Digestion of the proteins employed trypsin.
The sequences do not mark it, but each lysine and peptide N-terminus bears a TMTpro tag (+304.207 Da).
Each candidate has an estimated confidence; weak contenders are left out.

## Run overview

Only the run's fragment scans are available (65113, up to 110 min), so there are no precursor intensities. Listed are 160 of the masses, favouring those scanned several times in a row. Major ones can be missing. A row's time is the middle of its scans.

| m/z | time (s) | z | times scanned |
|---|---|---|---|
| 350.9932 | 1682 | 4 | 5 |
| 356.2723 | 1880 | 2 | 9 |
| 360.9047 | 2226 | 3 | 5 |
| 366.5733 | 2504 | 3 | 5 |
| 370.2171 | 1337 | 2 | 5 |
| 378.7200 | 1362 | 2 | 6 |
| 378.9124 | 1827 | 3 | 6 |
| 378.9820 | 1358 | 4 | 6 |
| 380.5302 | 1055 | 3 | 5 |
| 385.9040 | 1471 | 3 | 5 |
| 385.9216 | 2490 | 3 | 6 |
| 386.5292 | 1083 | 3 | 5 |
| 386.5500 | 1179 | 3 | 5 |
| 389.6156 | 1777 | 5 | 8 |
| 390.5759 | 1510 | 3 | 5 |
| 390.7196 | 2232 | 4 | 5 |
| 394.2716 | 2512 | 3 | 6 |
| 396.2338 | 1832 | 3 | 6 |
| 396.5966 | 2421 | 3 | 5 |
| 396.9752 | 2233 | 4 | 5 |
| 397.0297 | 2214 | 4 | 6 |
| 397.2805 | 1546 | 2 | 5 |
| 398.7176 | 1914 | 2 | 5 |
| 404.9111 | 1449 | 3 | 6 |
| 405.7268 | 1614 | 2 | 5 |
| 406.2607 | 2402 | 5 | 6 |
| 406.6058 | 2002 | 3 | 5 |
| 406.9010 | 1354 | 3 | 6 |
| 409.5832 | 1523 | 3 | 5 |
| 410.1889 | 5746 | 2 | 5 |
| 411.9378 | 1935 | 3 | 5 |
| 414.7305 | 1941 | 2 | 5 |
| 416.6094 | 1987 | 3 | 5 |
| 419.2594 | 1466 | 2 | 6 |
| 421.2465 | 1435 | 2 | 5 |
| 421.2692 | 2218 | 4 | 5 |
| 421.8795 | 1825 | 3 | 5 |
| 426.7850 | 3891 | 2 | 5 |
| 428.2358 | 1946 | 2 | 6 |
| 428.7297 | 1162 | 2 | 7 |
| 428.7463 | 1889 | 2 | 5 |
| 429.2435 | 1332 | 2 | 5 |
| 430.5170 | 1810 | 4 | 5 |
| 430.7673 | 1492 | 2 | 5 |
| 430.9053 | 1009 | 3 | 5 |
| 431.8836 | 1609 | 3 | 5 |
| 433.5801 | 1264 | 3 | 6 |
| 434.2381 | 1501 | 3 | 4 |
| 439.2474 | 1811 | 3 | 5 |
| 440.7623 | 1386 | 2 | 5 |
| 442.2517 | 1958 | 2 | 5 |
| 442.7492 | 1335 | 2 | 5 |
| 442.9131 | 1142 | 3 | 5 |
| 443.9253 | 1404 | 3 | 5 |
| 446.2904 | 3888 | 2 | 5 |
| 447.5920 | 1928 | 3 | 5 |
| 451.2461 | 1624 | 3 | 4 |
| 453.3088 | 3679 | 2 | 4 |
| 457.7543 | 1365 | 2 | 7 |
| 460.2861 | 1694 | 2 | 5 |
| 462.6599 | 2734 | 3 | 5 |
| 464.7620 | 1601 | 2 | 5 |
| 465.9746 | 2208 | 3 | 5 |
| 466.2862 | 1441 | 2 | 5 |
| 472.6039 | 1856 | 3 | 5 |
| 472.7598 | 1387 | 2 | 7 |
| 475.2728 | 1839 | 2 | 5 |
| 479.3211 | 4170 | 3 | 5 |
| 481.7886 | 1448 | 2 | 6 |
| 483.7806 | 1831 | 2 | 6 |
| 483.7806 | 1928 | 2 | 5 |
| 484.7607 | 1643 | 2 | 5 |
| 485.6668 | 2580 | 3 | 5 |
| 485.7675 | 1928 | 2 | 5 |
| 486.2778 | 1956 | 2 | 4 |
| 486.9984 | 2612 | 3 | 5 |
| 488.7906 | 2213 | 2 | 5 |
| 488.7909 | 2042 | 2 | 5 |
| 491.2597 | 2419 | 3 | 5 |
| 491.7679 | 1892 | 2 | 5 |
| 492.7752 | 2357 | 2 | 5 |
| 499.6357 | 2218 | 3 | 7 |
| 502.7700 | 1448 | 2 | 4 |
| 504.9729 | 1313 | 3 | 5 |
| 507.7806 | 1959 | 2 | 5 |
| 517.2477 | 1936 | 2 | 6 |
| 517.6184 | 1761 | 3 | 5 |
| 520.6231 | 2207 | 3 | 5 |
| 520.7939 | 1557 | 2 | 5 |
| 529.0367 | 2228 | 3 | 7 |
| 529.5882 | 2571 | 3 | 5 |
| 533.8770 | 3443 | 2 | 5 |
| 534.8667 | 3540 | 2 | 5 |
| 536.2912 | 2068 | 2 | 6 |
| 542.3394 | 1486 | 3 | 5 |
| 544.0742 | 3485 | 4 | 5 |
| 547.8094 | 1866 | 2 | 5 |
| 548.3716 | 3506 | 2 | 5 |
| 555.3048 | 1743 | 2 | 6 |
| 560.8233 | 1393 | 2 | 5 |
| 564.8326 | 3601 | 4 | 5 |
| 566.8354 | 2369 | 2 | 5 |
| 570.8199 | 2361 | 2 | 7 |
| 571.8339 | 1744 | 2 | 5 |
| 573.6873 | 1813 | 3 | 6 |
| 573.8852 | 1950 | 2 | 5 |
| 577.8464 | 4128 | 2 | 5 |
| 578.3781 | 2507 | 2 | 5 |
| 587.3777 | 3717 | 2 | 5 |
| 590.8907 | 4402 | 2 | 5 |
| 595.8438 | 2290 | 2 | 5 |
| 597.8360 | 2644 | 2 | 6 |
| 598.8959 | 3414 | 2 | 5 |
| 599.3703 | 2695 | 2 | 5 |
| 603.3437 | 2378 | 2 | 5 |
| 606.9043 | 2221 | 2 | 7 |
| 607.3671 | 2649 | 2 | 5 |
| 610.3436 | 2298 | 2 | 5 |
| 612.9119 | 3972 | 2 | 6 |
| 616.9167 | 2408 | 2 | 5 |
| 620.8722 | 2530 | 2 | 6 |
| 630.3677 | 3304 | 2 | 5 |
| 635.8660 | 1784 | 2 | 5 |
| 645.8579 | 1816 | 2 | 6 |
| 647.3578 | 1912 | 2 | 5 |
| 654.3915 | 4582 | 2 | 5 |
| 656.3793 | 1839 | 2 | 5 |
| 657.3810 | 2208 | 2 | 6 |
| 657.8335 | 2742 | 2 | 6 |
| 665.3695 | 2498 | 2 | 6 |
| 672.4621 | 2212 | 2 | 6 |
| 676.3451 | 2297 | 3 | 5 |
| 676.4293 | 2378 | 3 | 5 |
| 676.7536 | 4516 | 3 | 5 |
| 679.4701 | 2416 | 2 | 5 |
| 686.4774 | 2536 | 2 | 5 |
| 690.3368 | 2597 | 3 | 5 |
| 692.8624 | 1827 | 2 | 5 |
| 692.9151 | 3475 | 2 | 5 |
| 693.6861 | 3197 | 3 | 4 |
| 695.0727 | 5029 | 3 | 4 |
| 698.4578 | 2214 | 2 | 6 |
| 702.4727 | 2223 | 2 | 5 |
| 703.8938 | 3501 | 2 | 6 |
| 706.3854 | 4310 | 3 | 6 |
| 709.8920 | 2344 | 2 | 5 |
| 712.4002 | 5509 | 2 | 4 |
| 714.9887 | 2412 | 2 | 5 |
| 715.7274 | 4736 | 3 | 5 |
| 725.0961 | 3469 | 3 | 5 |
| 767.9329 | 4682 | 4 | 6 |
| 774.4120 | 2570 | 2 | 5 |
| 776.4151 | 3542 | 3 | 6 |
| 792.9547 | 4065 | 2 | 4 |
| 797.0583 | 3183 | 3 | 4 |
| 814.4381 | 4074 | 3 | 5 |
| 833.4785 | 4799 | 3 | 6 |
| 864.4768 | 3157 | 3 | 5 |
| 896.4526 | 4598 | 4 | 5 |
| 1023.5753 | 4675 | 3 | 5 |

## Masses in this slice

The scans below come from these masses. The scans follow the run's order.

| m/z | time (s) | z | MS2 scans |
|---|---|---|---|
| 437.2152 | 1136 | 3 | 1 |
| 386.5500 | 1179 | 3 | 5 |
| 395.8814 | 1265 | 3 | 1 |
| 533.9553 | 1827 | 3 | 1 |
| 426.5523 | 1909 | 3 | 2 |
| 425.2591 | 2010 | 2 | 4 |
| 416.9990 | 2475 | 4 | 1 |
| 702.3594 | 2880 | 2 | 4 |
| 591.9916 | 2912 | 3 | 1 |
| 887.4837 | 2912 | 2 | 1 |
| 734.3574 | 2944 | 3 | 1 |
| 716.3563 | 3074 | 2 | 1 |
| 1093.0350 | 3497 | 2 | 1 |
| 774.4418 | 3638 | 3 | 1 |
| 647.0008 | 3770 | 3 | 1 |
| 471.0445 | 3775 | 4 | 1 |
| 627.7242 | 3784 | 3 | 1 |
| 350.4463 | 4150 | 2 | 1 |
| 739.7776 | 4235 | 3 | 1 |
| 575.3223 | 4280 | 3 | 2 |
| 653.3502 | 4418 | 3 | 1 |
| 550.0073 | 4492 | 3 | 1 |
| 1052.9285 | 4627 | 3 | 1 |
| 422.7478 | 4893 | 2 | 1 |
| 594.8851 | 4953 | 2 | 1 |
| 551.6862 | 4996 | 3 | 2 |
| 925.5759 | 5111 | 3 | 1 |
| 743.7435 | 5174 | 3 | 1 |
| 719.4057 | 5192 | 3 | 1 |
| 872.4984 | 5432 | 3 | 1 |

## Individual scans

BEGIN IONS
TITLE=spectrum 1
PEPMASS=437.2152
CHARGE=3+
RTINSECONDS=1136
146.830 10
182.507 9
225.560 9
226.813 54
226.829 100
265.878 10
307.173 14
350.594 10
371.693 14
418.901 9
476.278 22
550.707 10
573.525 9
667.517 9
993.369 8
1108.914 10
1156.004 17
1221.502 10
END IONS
Shortlist:
1. GNHEVM(ox)M(ox)R | 90%
Peak identities: 307.17 = b3++, 371.69 = b4++, 476.28 = b2

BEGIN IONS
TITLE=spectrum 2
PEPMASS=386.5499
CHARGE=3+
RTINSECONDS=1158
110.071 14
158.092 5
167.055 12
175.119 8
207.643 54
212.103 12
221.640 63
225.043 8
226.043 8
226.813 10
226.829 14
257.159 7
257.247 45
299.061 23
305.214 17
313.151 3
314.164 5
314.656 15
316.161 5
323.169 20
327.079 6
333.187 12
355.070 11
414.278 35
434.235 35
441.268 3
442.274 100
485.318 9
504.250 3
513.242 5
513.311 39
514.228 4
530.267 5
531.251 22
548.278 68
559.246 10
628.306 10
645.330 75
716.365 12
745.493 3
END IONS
Shortlist:
1. HAPNTGTR | 95%
Peak identities: 110.07 = immonium H, 158.09 = y1-NH3, 175.12 = y1, 212.10 = int(PN), 221.64 = b1++, 257.16 = b2++, 305.21 = cleaved tag, 313.15 = int(PNT), 314.16 = y6-H2O++, 314.66 = y6-NH3++, 316.16 = y3-NH3, 323.17 = y6++, 333.19 = y3, 414.28 = a1, 434.24 = y4, 442.27 = b1, 485.32 = a2, 513.31 = b2, 530.27 = y5-H2O, 531.25 = y5-NH3, 548.28 = y5, 628.31 = y6-NH3, 645.33 = y6, 716.37 = y7

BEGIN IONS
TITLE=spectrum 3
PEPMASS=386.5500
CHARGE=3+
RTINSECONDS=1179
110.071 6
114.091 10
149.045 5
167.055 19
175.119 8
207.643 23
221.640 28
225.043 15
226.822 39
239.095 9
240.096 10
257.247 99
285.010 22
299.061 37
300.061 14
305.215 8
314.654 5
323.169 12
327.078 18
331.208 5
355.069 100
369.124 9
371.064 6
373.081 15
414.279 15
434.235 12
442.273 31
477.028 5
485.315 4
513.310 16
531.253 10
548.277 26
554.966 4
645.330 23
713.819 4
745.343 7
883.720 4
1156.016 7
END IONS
The same precursor as scan 2 and at about the same time. Shared peaks include scan 2's b1, b1++, b2, y1, y4, y5, y6 and y6++.
Shortlist:
1. HAPNTGTR | 85%
Peak identities: 110.07 = immonium H, 175.12 = y1, 221.64 = b1++, 305.22 = cleaved tag, 314.65 = y6-NH3++, 323.17 = y6++, 414.28 = a1, 434.24 = y4, 442.27 = b1, 485.32 = a2, 513.31 = b2, 531.25 = y5-NH3, 548.28 = y5, 645.33 = y6

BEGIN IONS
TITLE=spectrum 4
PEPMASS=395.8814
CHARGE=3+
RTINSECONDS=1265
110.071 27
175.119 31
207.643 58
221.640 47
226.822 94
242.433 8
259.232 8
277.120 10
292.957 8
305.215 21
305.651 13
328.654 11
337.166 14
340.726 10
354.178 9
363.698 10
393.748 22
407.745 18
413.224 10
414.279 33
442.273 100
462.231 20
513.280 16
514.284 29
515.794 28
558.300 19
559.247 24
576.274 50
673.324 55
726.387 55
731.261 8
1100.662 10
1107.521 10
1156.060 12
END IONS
Against scan 3, this peptide measures about 27.99 Da heavier. The peaks in common include scan 3's b1, b1++ and y1. Shifted by that mass, divided by the ion's charge: that scan's y4 to 462.23, y5 to 576.27, y6 to 673.32, y6++ to 337.17.
Shortlist:
1. HAPNTGT(fo)R | 60%
2. HAPNT(fo)GTR | 30%
Peak identities under the best match: 110.07 = immonium H, 175.12 = y1, 221.64 = b1++, 305.22 = cleaved tag, 328.65 = y6-NH3++, 337.17 = y6++, 414.28 = a1, 442.27 = b1, 462.23 = y4, 559.25 = y5-NH3, 576.27 = y5, 673.32 = y6

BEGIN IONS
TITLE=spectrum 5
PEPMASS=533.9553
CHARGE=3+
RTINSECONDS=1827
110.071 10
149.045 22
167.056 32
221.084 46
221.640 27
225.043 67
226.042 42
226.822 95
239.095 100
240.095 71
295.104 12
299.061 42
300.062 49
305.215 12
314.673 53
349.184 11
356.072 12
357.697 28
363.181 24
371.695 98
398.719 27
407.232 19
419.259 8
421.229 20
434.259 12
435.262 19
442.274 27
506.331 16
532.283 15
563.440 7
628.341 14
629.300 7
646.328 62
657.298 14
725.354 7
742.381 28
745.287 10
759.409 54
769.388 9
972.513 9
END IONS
Shortlist:
1. HADNVINQQTR | 99%
Peak identities: 110.07 = immonium H, 221.64 = b1++, 305.22 = cleaved tag, 314.67 = b3++, 363.18 = b4-NH3++, 371.70 = b4++, 421.23 = b5++, 442.27 = b1, 532.28 = y4, 628.34 = b3, 629.30 = y5-NH3, 646.33 = y5, 725.35 = b4-NH3, 742.38 = b4, 759.41 = y6

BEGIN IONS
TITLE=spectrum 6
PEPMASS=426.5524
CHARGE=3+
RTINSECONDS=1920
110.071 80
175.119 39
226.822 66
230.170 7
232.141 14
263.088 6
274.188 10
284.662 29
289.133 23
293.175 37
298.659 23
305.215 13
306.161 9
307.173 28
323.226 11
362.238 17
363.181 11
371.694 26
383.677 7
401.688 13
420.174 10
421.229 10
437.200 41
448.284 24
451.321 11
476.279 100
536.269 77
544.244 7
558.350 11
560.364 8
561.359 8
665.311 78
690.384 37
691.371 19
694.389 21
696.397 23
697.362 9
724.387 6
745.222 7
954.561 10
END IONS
Compared with scan 1, the neutral mass is about 31.99 Da lighter. Recurring here: that scan's b2, b3++ and b4++.
Shortlist:
1. GNHEVMMR | 99%
Peak identities: 110.07 = immonium H, 175.12 = y1, 263.09 = int(MM), 289.13 = y2-NH3, 298.66 = b3-NH3++, 305.22 = cleaved tag, 306.16 = y2, 307.17 = b3++, 362.24 = b1, 363.18 = b4-NH3++, 371.69 = b4++, 401.69 = y6++, 420.17 = y3-NH3, 421.23 = b5++, 437.20 = y3, 448.28 = a2, 476.28 = b2, 536.27 = y4, 665.31 = y5

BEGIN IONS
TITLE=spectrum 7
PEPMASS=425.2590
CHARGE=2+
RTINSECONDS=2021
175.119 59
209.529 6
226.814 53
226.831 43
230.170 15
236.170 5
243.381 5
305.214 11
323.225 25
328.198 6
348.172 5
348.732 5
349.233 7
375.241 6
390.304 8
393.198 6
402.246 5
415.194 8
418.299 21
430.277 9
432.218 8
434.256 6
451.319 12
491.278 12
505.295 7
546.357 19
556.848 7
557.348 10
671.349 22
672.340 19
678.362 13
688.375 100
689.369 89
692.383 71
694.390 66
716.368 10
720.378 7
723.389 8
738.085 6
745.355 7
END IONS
Shortlist: unknown

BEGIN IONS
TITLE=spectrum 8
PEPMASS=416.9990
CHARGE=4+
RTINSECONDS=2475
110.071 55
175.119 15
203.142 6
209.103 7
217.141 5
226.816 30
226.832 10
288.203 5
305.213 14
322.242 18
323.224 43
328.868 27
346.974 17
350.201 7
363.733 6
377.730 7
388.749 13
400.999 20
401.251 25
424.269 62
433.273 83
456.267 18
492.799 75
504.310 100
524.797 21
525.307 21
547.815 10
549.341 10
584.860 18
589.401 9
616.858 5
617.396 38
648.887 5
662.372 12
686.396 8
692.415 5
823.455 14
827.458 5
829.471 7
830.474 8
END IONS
Shortlist:
1. QTFLLRNEAIR | 30%
Peak identities: 175.12 = y1, 288.20 = y2, 305.21 = cleaved tag, 328.87 = y8+++, 433.27 = b1, 492.80 = y8++, 616.86 = y10++

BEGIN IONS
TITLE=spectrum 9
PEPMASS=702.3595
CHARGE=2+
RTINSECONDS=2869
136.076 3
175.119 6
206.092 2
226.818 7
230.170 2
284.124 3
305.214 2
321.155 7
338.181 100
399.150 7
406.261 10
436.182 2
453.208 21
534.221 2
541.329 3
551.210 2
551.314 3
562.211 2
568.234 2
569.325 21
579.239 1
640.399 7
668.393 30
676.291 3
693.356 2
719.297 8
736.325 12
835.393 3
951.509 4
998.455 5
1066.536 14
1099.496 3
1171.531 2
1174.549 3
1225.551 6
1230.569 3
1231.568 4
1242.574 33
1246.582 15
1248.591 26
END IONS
Shortlist:
1. TYVPADDYR | 99%
Peak identities: 136.08 = immonium Y, 175.12 = y1, 284.12 = int(PAD), 305.21 = cleaved tag, 321.16 = y2-NH3, 338.18 = y2, 399.15 = int(PADD), 406.26 = b1, 436.18 = y3-NH3, 453.21 = y3, 541.33 = a2, 551.21 = y4-NH3, 551.31 = b2-H2O, 562.21 = int(PADDY), 568.23 = y4, 569.33 = b2, 640.40 = a3, 668.39 = b3, 693.36 = precursor-H2O++, 719.30 = y6-NH3, 736.33 = y6, 835.39 = y7, 951.51 = b6, 998.46 = y8, 1066.54 = b7

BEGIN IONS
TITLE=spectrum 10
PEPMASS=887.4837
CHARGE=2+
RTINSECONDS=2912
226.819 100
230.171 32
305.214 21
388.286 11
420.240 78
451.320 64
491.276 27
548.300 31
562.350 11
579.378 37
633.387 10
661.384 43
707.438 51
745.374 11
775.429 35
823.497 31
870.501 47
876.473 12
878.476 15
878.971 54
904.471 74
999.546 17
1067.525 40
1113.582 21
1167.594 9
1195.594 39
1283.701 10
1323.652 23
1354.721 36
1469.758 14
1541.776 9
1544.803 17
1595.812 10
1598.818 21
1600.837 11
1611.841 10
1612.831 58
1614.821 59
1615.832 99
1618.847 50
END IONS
Shortlist:
1. DAGLNEYQQK | 99%
Peak identities: 305.21 = cleaved tag, 420.24 = b1, 451.32 = y1, 491.28 = b2, 548.30 = b3, 562.35 = y2-NH3, 579.38 = y2, 633.39 = a4, 661.38 = b4, 707.44 = y3, 775.43 = b5, 870.50 = y4, 876.47 = a6, 878.48 = precursor-H2O++, 878.97 = precursor-NH3++, 904.47 = b6, 999.55 = y5, 1067.53 = b7, 1113.58 = y6, 1167.59 = a8, 1195.59 = b8, 1283.70 = y8, 1323.65 = b9, 1354.72 = y9

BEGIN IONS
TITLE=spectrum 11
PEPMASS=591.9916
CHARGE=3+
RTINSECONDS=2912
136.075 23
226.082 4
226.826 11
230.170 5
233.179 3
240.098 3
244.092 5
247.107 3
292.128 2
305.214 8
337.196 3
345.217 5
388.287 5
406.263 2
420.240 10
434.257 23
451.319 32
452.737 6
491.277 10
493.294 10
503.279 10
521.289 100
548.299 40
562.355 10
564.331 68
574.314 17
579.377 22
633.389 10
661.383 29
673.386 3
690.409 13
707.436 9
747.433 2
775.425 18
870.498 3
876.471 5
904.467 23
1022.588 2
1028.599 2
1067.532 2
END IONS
Same neutral mass as scan 10, at another charge and at about the same time. Recurring here: that scan's b4, b5, b6, b7, y1, y2, y3 and y4.
Shortlist:
1. DAGLNEYQQK | 99%
Peak identities: 136.08 = immonium Y, 226.08 = int(NE-H2O), 244.09 = int(NE), 292.13 = int(YQ), 305.21 = cleaved tag, 420.24 = b1, 451.32 = y1, 491.28 = b2, 548.30 = b3, 562.36 = y2-NH3, 579.38 = y2, 633.39 = a4, 661.38 = b4, 690.41 = y3-NH3, 707.44 = y3, 747.43 = a5, 775.43 = b5, 870.50 = y4, 876.47 = a6, 904.47 = b6, 1067.53 = b7

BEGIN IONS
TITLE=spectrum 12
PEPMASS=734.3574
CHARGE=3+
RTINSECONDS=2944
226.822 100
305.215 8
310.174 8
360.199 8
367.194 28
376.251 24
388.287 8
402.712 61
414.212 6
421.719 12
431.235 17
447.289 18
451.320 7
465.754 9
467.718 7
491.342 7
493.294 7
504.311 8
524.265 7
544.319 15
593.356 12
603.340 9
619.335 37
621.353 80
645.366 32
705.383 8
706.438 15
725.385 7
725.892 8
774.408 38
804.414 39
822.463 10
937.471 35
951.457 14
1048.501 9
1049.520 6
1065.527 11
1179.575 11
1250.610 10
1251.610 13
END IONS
Shortlist:
1. AAGDNAM(ox)ANQYETLANAR | 99%
Peak identities: 305.22 = cleaved tag, 360.20 = y3, 376.25 = b1, 414.21 = y4-NH3, 431.24 = y4, 447.29 = b2, 504.31 = b3, 524.27 = y9-H2O++, 544.32 = y5, 619.34 = b4, 645.37 = y6, 774.41 = y7, 804.41 = b6, 937.47 = y8, 951.46 = b7, 1048.50 = y9-NH3, 1065.53 = y9, 1179.58 = y10, 1250.61 = y11, 1251.61 = y11 13C

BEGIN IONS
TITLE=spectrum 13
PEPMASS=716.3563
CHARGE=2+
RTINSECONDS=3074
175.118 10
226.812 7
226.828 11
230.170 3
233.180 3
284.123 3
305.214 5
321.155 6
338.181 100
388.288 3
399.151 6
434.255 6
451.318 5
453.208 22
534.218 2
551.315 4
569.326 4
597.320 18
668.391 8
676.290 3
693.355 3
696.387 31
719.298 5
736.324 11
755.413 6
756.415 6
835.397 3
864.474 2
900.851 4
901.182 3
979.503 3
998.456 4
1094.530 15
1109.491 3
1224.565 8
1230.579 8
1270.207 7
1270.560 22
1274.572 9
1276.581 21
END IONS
Against scan 9, this peptide measures about 27.99 Da heavier. Recurring here: scan 9's y1, y2, y3, y6, y7 and y8. Moved by the same mass: scan 9's b1 to 434.26, b2 to 597.32, b3 to 696.39, b6 to 979.50, b7 to 1094.53.
Shortlist:
1. T(fo)YVPADDYR | 90%
Peak identities: 175.12 = y1, 284.12 = int(PAD), 305.21 = cleaved tag, 321.16 = y2-NH3, 338.18 = y2, 399.15 = int(PADD), 434.26 = b1, 453.21 = y3, 569.33 = a2, 597.32 = b2, 668.39 = a3, 696.39 = b3, 719.30 = y6-NH3, 736.32 = y6, 835.40 = y7, 864.47 = b5, 979.50 = b6, 998.46 = y8, 1094.53 = b7

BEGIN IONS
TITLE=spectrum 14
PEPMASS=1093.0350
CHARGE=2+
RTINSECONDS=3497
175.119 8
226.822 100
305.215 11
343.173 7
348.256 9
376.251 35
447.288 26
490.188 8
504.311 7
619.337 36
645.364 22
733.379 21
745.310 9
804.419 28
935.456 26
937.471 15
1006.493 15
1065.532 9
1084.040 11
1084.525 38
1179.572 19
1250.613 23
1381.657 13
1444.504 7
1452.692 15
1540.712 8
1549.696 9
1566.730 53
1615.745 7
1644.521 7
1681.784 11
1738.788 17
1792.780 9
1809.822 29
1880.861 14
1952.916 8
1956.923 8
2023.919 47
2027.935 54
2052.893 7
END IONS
Relative to scan 12, the neutral mass is about 15.99 Da lighter. Shared peaks include that scan's b3, b4, b6, y6, y8, y9, y10 and y11. Moved by the same mass: scan 12's b7 to 935.46.
Shortlist:
1. AAGDNAMANQYETLANAR | 99%
Peak identities: 175.12 = y1, 305.22 = cleaved tag, 343.17 = y3-NH3, 348.26 = a1, 376.25 = b1, 447.29 = b2, 504.31 = b3, 619.34 = b4, 645.36 = y6, 733.38 = b5, 804.42 = b6, 935.46 = b7, 937.47 = y8, 1006.49 = b8, 1065.53 = y9, 1084.04 = precursor-H2O++, 1084.53 = precursor-NH3++, 1179.57 = y10, 1250.61 = y11, 1381.66 = y12, 1452.69 = y13, 1540.71 = b12, 1549.70 = y14-NH3, 1566.73 = y14, 1738.79 = y16, 1792.78 = y17-NH3, 1809.82 = y17

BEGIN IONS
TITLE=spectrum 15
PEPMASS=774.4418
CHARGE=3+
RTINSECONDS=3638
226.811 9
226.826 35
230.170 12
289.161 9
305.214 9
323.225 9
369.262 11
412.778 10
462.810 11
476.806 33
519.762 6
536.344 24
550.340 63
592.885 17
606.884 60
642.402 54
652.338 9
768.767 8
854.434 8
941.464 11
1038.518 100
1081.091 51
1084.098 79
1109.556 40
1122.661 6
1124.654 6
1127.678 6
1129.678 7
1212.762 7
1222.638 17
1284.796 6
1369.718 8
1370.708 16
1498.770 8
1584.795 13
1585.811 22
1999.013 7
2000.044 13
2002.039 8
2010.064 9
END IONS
Shortlist:
1. KSQFLAPSTTYTVGGR | 99%
Peak identities: 289.16 = y3, 305.21 = cleaved tag, 369.26 = b1++, 412.78 = b2++, 476.81 = b3++, 519.76 = y10++, 550.34 = b4++, 606.88 = b5++, 642.40 = b6++, 652.34 = y6, 768.77 = precursor-NH3+++, 854.43 = y8, 941.46 = y9, 1038.52 = y10, 1109.56 = y11, 1212.76 = b5, 1222.64 = y12, 1369.72 = y13, 1584.80 = y15, 1585.81 = y15 13C

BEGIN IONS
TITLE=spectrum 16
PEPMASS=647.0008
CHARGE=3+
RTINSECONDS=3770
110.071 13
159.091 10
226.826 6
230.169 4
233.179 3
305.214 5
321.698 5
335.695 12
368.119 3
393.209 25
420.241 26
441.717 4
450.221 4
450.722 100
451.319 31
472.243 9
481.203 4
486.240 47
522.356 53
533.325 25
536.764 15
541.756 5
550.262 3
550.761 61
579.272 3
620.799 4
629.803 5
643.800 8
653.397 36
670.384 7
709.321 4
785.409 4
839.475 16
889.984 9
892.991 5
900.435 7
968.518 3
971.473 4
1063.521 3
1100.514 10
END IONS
Shortlist:
1. DLHDDAEWMAK | 99%
Peak identities: 110.07 = immonium H, 159.09 = immonium W, 305.21 = cleaved tag, 335.70 = b3++, 368.12 = int(HDD), 393.21 = b4++, 420.24 = b1, 441.72 = b5-H2O++, 450.72 = b5++, 451.32 = y1, 481.20 = int(LHDD), 486.24 = b6++, 522.36 = y2, 533.33 = b2, 541.76 = b7-H2O++, 550.76 = b7++, 643.80 = b8++, 653.40 = y3, 670.38 = b3, 709.32 = b9++, 785.41 = b4, 839.48 = y4, 900.44 = b5, 968.52 = y5, 971.47 = b6, 1100.51 = b7

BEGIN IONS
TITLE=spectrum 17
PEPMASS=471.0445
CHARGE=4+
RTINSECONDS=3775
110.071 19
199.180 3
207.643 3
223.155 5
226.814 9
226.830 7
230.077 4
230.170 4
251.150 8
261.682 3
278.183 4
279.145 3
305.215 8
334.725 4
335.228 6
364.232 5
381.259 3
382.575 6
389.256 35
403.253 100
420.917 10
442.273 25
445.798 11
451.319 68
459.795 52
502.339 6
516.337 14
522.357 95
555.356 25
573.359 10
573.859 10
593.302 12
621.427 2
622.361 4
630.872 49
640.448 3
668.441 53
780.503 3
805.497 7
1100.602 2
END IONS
Shortlist:
1. HIIHLINDVAK | 99%
Peak identities: 110.07 = immonium H, 223.16 = int(IH-CO), 230.08 = int(ND), 251.15 = int(IH), 261.68 = y2++, 278.18 = b2++, 305.22 = cleaved tag, 334.73 = b3++, 364.23 = int(IIH), 382.58 = b7+++, 403.25 = b4++, 420.92 = b8+++, 442.27 = b1, 451.32 = y1, 459.80 = b5++, 516.34 = b6++, 522.36 = y2, 555.36 = b2, 573.36 = b7++, 573.86 = b7++ 13C, 621.43 = y3, 622.36 = b8-NH3++, 630.87 = b8++, 640.45 = a3, 668.44 = b3, 805.50 = b4

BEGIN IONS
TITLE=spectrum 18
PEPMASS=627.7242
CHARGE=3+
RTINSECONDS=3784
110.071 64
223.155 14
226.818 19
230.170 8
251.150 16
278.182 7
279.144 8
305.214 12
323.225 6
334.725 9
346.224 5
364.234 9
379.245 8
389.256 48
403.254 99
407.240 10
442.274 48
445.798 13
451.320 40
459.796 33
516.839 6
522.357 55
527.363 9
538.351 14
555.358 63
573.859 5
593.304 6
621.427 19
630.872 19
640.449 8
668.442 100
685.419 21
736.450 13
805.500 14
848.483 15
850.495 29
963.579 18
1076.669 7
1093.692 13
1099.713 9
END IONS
The same neutral mass as scan 17, in a different charge state and at about the same time. Shared peaks include that scan's b3++, b4, b4++, b5++, b8++, y1, y2 and y3.
Shortlist:
1. HIIHLINDVAK | 99%
Peak identities: 110.07 = immonium H, 223.16 = int(IH-CO), 251.15 = int(IH), 278.18 = b2++, 305.21 = cleaved tag, 334.73 = b3++, 364.23 = int(IIH), 403.25 = b4++, 442.27 = b1, 451.32 = y1, 459.80 = b5++, 522.36 = y2, 527.36 = a2, 555.36 = b2, 621.43 = y3, 630.87 = b8++, 640.45 = a3, 668.44 = b3, 736.45 = y4, 805.50 = b4, 850.50 = y5, 963.58 = y6, 1076.67 = y7

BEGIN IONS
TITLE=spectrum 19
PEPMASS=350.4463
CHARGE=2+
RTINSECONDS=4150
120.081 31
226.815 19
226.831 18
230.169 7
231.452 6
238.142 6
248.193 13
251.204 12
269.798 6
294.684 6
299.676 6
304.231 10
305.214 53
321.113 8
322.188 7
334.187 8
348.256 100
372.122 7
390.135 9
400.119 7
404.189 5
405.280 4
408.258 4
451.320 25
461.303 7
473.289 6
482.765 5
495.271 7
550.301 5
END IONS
Shortlist: no reliable match

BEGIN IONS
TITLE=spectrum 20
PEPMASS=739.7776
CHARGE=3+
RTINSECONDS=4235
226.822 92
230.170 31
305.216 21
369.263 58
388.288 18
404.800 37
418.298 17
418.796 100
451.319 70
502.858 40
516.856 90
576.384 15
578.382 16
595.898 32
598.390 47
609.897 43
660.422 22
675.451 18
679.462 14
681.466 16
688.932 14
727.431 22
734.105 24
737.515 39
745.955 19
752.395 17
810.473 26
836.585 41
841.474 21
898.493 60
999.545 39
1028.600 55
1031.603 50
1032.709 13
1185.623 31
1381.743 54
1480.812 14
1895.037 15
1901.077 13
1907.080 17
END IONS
Shortlist:
1. KVPVWTGNEFK | 99%
Peak identities: 305.22 = cleaved tag, 369.26 = b1++, 418.80 = b2++, 451.32 = y1, 516.86 = b4++, 598.39 = y2, 609.90 = b5++, 660.42 = b6++, 688.93 = b7++, 727.43 = y3, 734.11 = precursor-NH3+++, 737.52 = b1, 745.96 = b8++, 810.47 = b9++, 836.59 = b2, 841.47 = y4, 898.49 = y5, 999.55 = y6, 1032.71 = b4, 1185.62 = y7, 1381.74 = y9, 1480.81 = y10

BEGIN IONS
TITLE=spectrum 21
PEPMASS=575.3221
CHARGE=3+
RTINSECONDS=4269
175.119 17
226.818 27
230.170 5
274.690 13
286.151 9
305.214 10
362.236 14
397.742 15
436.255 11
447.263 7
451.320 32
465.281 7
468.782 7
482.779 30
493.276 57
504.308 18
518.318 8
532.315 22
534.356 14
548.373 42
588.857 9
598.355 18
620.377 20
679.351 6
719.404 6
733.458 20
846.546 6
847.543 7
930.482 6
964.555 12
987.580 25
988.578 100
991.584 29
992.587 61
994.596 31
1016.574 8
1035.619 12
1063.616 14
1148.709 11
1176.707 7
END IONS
Shortlist:
1. GMPPWGPVM(ox)K | 99%
Peak identities: 305.21 = cleaved tag, 362.24 = b1, 397.74 = y4++, 451.32 = y1, 465.28 = a2, 493.28 = b2, 534.36 = y2-CH4SO, 598.36 = y2, 930.48 = b6

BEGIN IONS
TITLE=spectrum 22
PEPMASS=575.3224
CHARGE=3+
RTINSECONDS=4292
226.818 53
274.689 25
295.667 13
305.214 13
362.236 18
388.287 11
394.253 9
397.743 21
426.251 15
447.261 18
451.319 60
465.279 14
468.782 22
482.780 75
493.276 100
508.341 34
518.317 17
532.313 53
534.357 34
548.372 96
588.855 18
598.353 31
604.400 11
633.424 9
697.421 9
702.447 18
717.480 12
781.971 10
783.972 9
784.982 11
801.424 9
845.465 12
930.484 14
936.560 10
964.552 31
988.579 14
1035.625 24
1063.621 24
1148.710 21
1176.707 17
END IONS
The same precursor as scan 21 and at about the same time. Recurring here: scan 21's b1, b2, b6, y1, y2 and y4++.
Shortlist:
1. GMPPWGPVM(ox)K | 99%
Peak identities: 305.21 = cleaved tag, 362.24 = b1, 394.25 = y5-CH4SO++, 397.74 = y4++, 426.25 = y5++, 451.32 = y1, 465.28 = a2, 493.28 = b2, 534.36 = y2-CH4SO, 598.35 = y2, 633.42 = y3-CH4SO, 697.42 = y3, 930.48 = b6

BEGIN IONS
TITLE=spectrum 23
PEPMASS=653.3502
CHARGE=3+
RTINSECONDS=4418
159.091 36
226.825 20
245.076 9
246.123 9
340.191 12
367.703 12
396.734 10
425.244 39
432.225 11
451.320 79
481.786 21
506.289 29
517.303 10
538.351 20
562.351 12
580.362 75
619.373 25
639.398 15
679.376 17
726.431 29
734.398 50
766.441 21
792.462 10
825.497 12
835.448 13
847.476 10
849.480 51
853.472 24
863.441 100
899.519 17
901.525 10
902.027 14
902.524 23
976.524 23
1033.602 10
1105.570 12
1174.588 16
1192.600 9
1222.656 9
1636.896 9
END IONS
Shortlist:
1. SNLDELESWEK | 99%
Peak identities: 159.09 = immonium W, 245.08 = int(DE), 451.32 = y1, 506.29 = b2, 562.35 = y2-H2O, 580.36 = y2, 619.37 = b3, 734.40 = b4, 766.44 = y3, 835.45 = a5, 853.47 = y4, 863.44 = b5, 976.52 = b6, 1105.57 = b7, 1174.59 = b8-H2O, 1192.60 = b8

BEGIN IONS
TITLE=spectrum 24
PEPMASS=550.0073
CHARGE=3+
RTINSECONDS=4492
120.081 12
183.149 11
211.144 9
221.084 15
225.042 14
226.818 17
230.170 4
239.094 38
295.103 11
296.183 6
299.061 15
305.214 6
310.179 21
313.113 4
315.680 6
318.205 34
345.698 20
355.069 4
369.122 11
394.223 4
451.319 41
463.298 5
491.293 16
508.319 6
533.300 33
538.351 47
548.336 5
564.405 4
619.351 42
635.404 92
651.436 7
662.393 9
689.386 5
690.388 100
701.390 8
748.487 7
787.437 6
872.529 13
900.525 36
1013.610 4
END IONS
Shortlist:
1. WQAPIIPSK | 99%
Peak identities: 183.15 = int(PI-CO), 211.14 = int(PI), 305.21 = cleaved tag, 318.21 = y3++, 451.32 = y1, 463.30 = a1, 491.29 = b1, 538.35 = y2, 619.35 = b2, 635.40 = y3, 662.39 = a3, 690.39 = b3, 748.49 = y4, 787.44 = b4, 872.53 = a5, 900.53 = b5, 1013.61 = b6

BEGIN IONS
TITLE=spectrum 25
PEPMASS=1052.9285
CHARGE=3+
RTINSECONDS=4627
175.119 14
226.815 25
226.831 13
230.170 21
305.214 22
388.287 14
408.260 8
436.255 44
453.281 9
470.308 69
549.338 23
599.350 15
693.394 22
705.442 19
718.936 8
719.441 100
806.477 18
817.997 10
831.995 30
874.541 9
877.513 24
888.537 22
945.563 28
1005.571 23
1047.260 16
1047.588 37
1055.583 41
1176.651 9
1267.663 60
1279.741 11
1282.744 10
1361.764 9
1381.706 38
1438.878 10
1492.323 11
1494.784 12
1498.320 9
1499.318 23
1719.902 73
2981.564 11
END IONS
Shortlist:
1. MLGSLAQKPQINPDTNQLEPVVR | 99%
Peak identities: 175.12 = y1, 305.21 = cleaved tag, 408.26 = a1, 436.26 = b1, 453.28 = y4-NH3, 470.31 = y4, 549.34 = b2, 599.35 = y5, 693.39 = b4, 719.44 = b8++, 806.48 = b5, 832.00 = b10++, 877.51 = b6, 888.54 = b11++, 945.56 = b12++, 1005.57 = b7, 1047.26 = precursor-NH3+++, 1047.59 = precursor-NH3+++ 13C, 1055.58 = y9, 1267.66 = y11, 1381.71 = y12, 1494.78 = y13, 1719.90 = y15

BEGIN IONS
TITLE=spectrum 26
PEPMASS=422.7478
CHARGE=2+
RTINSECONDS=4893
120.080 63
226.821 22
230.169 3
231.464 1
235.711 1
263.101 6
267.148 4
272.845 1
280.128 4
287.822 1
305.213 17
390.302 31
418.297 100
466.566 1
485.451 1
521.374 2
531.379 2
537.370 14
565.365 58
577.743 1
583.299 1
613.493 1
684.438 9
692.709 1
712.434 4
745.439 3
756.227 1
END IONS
Shortlist: unassigned

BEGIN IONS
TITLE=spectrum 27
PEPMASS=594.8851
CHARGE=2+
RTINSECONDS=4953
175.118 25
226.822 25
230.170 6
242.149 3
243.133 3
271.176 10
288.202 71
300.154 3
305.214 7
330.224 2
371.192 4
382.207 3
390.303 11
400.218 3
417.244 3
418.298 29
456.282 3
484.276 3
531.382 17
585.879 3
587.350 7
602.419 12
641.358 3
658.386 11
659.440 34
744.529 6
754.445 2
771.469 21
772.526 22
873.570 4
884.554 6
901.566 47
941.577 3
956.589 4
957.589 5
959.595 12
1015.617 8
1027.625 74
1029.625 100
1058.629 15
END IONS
Shortlist:
1. LLAGLEIR | 99%
Peak identities: 175.12 = y1, 242.15 = int(LAG), 243.13 = int(LE), 271.18 = y2-NH3, 288.20 = y2, 300.15 = int(GLE), 305.21 = cleaved tag, 371.19 = int(AGLE), 390.30 = a1, 400.22 = y3-NH3, 417.24 = y3, 418.30 = b1, 531.38 = b2, 585.88 = precursor-H2O++, 587.35 = y5, 602.42 = b3, 641.36 = y6-NH3, 658.39 = y6, 659.44 = b4, 744.53 = a5, 754.45 = y7-NH3, 771.47 = y7, 772.53 = b5, 873.57 = a6, 901.57 = b6

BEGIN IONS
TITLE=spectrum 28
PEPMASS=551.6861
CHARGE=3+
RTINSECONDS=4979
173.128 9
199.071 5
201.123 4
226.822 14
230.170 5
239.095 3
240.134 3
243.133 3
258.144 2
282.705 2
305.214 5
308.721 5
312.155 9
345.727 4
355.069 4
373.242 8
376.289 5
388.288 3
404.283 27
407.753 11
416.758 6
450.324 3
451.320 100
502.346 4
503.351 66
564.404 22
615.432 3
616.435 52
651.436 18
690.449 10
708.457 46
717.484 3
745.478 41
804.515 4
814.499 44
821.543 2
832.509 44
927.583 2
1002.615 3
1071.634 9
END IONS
Shortlist:
1. VVLESLGSIK | 99%
Peak identities: 173.13 = int(SL-CO), 201.12 = int(SL), 240.13 = int(SLG-H2O), 243.13 = int(LE), 258.14 = int(SLG), 282.71 = y2++, 305.21 = cleaved tag, 345.73 = y4-H2O++, 376.29 = a1, 404.28 = b1, 451.32 = y1, 503.35 = b2, 564.40 = y2, 616.44 = b3, 651.44 = y3, 690.45 = y4-H2O, 708.46 = y4, 717.48 = a4, 745.48 = b4, 804.52 = y5-NH3, 814.50 = b5-H2O, 821.54 = y5, 832.51 = b5, 927.58 = b6-H2O, 1002.62 = b7, 1071.63 = b8-H2O

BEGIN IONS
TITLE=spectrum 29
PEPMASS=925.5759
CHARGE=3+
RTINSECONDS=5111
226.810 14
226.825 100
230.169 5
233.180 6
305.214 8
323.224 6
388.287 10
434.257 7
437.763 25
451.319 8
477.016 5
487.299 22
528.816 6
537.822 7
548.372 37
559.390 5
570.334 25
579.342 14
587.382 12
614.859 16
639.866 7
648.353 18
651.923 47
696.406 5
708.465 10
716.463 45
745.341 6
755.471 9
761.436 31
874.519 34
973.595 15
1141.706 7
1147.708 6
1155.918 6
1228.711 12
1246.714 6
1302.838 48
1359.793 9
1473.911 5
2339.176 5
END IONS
Shortlist:
1. EVDIIVTTALIPGKPAPK | 99%
Peak identities: 305.21 = cleaved tag, 434.26 = b1, 451.32 = y1, 548.37 = y2, 587.38 = int(PGK), 648.35 = b3, 651.92 = y7++, 708.47 = y8++, 716.46 = y4, 755.47 = int(PGKPA), 761.44 = b4, 874.52 = b5, 973.60 = b6, 1228.71 = b9-H2O, 1246.71 = b9, 1302.84 = y7, 1359.79 = b10

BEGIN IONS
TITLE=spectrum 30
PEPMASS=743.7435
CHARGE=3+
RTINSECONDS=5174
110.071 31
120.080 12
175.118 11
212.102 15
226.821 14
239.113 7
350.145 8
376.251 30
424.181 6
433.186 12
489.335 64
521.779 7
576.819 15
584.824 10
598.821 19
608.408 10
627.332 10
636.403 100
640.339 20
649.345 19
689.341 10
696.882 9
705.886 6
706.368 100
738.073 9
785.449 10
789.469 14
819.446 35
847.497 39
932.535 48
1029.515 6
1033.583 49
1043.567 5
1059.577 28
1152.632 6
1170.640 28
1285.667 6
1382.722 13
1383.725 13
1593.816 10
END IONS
Shortlist:
1. AIFPNPDHTLLPGMFVR | 99%
Peak identities: 110.07 = immonium H, 120.08 = immonium F, 175.12 = y1, 212.10 = int(PN), 239.11 = int(HT), 350.15 = int(PDH), 376.25 = b1, 424.18 = int(PNPD), 489.34 = b2, 576.82 = y10-H2O++, 598.82 = b8++, 608.41 = a3, 636.40 = b3, 640.34 = b9-H2O++, 649.35 = b9++, 689.34 = y6-NH3, 696.88 = b10-H2O++, 705.89 = b10++, 706.37 = y6, 738.07 = precursor-NH3+++, 819.45 = y7, 847.50 = b5, 932.54 = y8, 1033.58 = y9, 1059.58 = b7, 1152.63 = y10-H2O, 1170.64 = y10, 1285.67 = y11, 1382.72 = y12, 1383.73 = y12 13C, 1593.82 = y14

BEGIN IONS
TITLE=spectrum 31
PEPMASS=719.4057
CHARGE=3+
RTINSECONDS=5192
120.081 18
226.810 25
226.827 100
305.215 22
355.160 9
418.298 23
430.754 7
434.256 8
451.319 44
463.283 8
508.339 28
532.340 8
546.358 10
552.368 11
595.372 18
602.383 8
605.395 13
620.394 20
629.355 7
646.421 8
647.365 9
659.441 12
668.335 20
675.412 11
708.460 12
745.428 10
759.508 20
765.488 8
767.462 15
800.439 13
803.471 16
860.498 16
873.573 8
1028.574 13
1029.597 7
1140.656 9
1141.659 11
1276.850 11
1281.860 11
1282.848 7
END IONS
Shortlist:
1. IAWQGMTNELLSGK | 99%
Peak identities: 305.22 = cleaved tag, 418.30 = b1, 451.32 = y1, 508.34 = y2, 595.37 = y3, 675.41 = b3, 708.46 = y4, 803.47 = b4, 860.50 = b5

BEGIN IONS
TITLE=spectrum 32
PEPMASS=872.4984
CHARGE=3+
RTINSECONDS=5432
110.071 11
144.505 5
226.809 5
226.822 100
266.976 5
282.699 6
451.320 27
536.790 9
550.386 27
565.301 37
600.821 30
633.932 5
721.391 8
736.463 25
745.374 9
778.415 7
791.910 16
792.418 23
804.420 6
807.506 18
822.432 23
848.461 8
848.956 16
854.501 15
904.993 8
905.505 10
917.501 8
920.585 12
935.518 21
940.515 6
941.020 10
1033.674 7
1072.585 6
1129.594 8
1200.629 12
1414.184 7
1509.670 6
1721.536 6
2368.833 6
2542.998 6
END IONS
Shortlist:
1. TWETIHGAPVGELLAWVK | 99%
Peak identities: 110.07 = immonium H, 451.32 = y1, 536.79 = b6++, 550.39 = y2, 565.30 = b7++, 600.82 = b8++, 721.39 = b3, 736.46 = y3, 791.91 = b12++, 792.42 = b12++ 13C, 804.42 = b4-H2O, 807.51 = y4, 822.43 = b4, 848.46 = b13++, 904.99 = b14++, 917.50 = b5-H2O, 920.59 = y5, 935.52 = b5, 940.52 = b15++, 941.02 = b15++ 13C, 1033.67 = y6, 1072.59 = b6, 1129.59 = b7, 1200.63 = b8

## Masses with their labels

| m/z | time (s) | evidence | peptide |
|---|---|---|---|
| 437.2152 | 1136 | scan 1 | GNHEVM(ox)M(ox)R |
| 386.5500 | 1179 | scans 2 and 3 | HAPNTGTR |
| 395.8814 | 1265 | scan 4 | HAPNTGT(fo)R (site uncertain) |
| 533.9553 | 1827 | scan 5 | HADNVINQQTR |
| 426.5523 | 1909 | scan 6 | GNHEVMMR |
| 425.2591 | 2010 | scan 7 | unknown |
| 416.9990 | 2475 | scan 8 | QTFLLRNEAIR (only a guess) |
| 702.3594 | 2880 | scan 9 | TYVPADDYR |
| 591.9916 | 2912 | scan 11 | DAGLNEYQQK |
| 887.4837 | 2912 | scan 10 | DAGLNEYQQK |
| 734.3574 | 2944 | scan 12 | AAGDNAM(ox)ANQYETLANAR |
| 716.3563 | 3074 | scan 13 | T(fo)YVPADDYR |
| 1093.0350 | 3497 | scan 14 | AAGDNAMANQYETLANAR |
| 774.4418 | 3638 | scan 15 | KSQFLAPSTTYTVGGR |
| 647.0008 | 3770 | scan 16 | DLHDDAEWMAK |
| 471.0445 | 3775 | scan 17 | HIIHLINDVAK |
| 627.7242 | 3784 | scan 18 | HIIHLINDVAK |
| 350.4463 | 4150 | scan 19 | unknown |
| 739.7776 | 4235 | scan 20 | KVPVWTGNEFK |
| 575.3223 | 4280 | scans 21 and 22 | GMPPWGPVM(ox)K |
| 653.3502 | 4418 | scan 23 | SNLDELESWEK |
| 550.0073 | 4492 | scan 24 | WQAPIIPSK |
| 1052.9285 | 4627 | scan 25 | MLGSLAQKPQINPDTNQLEPVVR |
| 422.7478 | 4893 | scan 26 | unknown |
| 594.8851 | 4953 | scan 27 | LLAGLEIR |
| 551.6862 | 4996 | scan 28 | VVLESLGSIK |
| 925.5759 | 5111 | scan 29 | EVDIIVTTALIPGKPAPK |
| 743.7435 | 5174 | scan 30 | AIFPNPDHTLLPGMFVR |
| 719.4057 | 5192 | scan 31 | IAWQGMTNELLSGK |
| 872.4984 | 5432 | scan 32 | TWETIHGAPVGELLAWVK |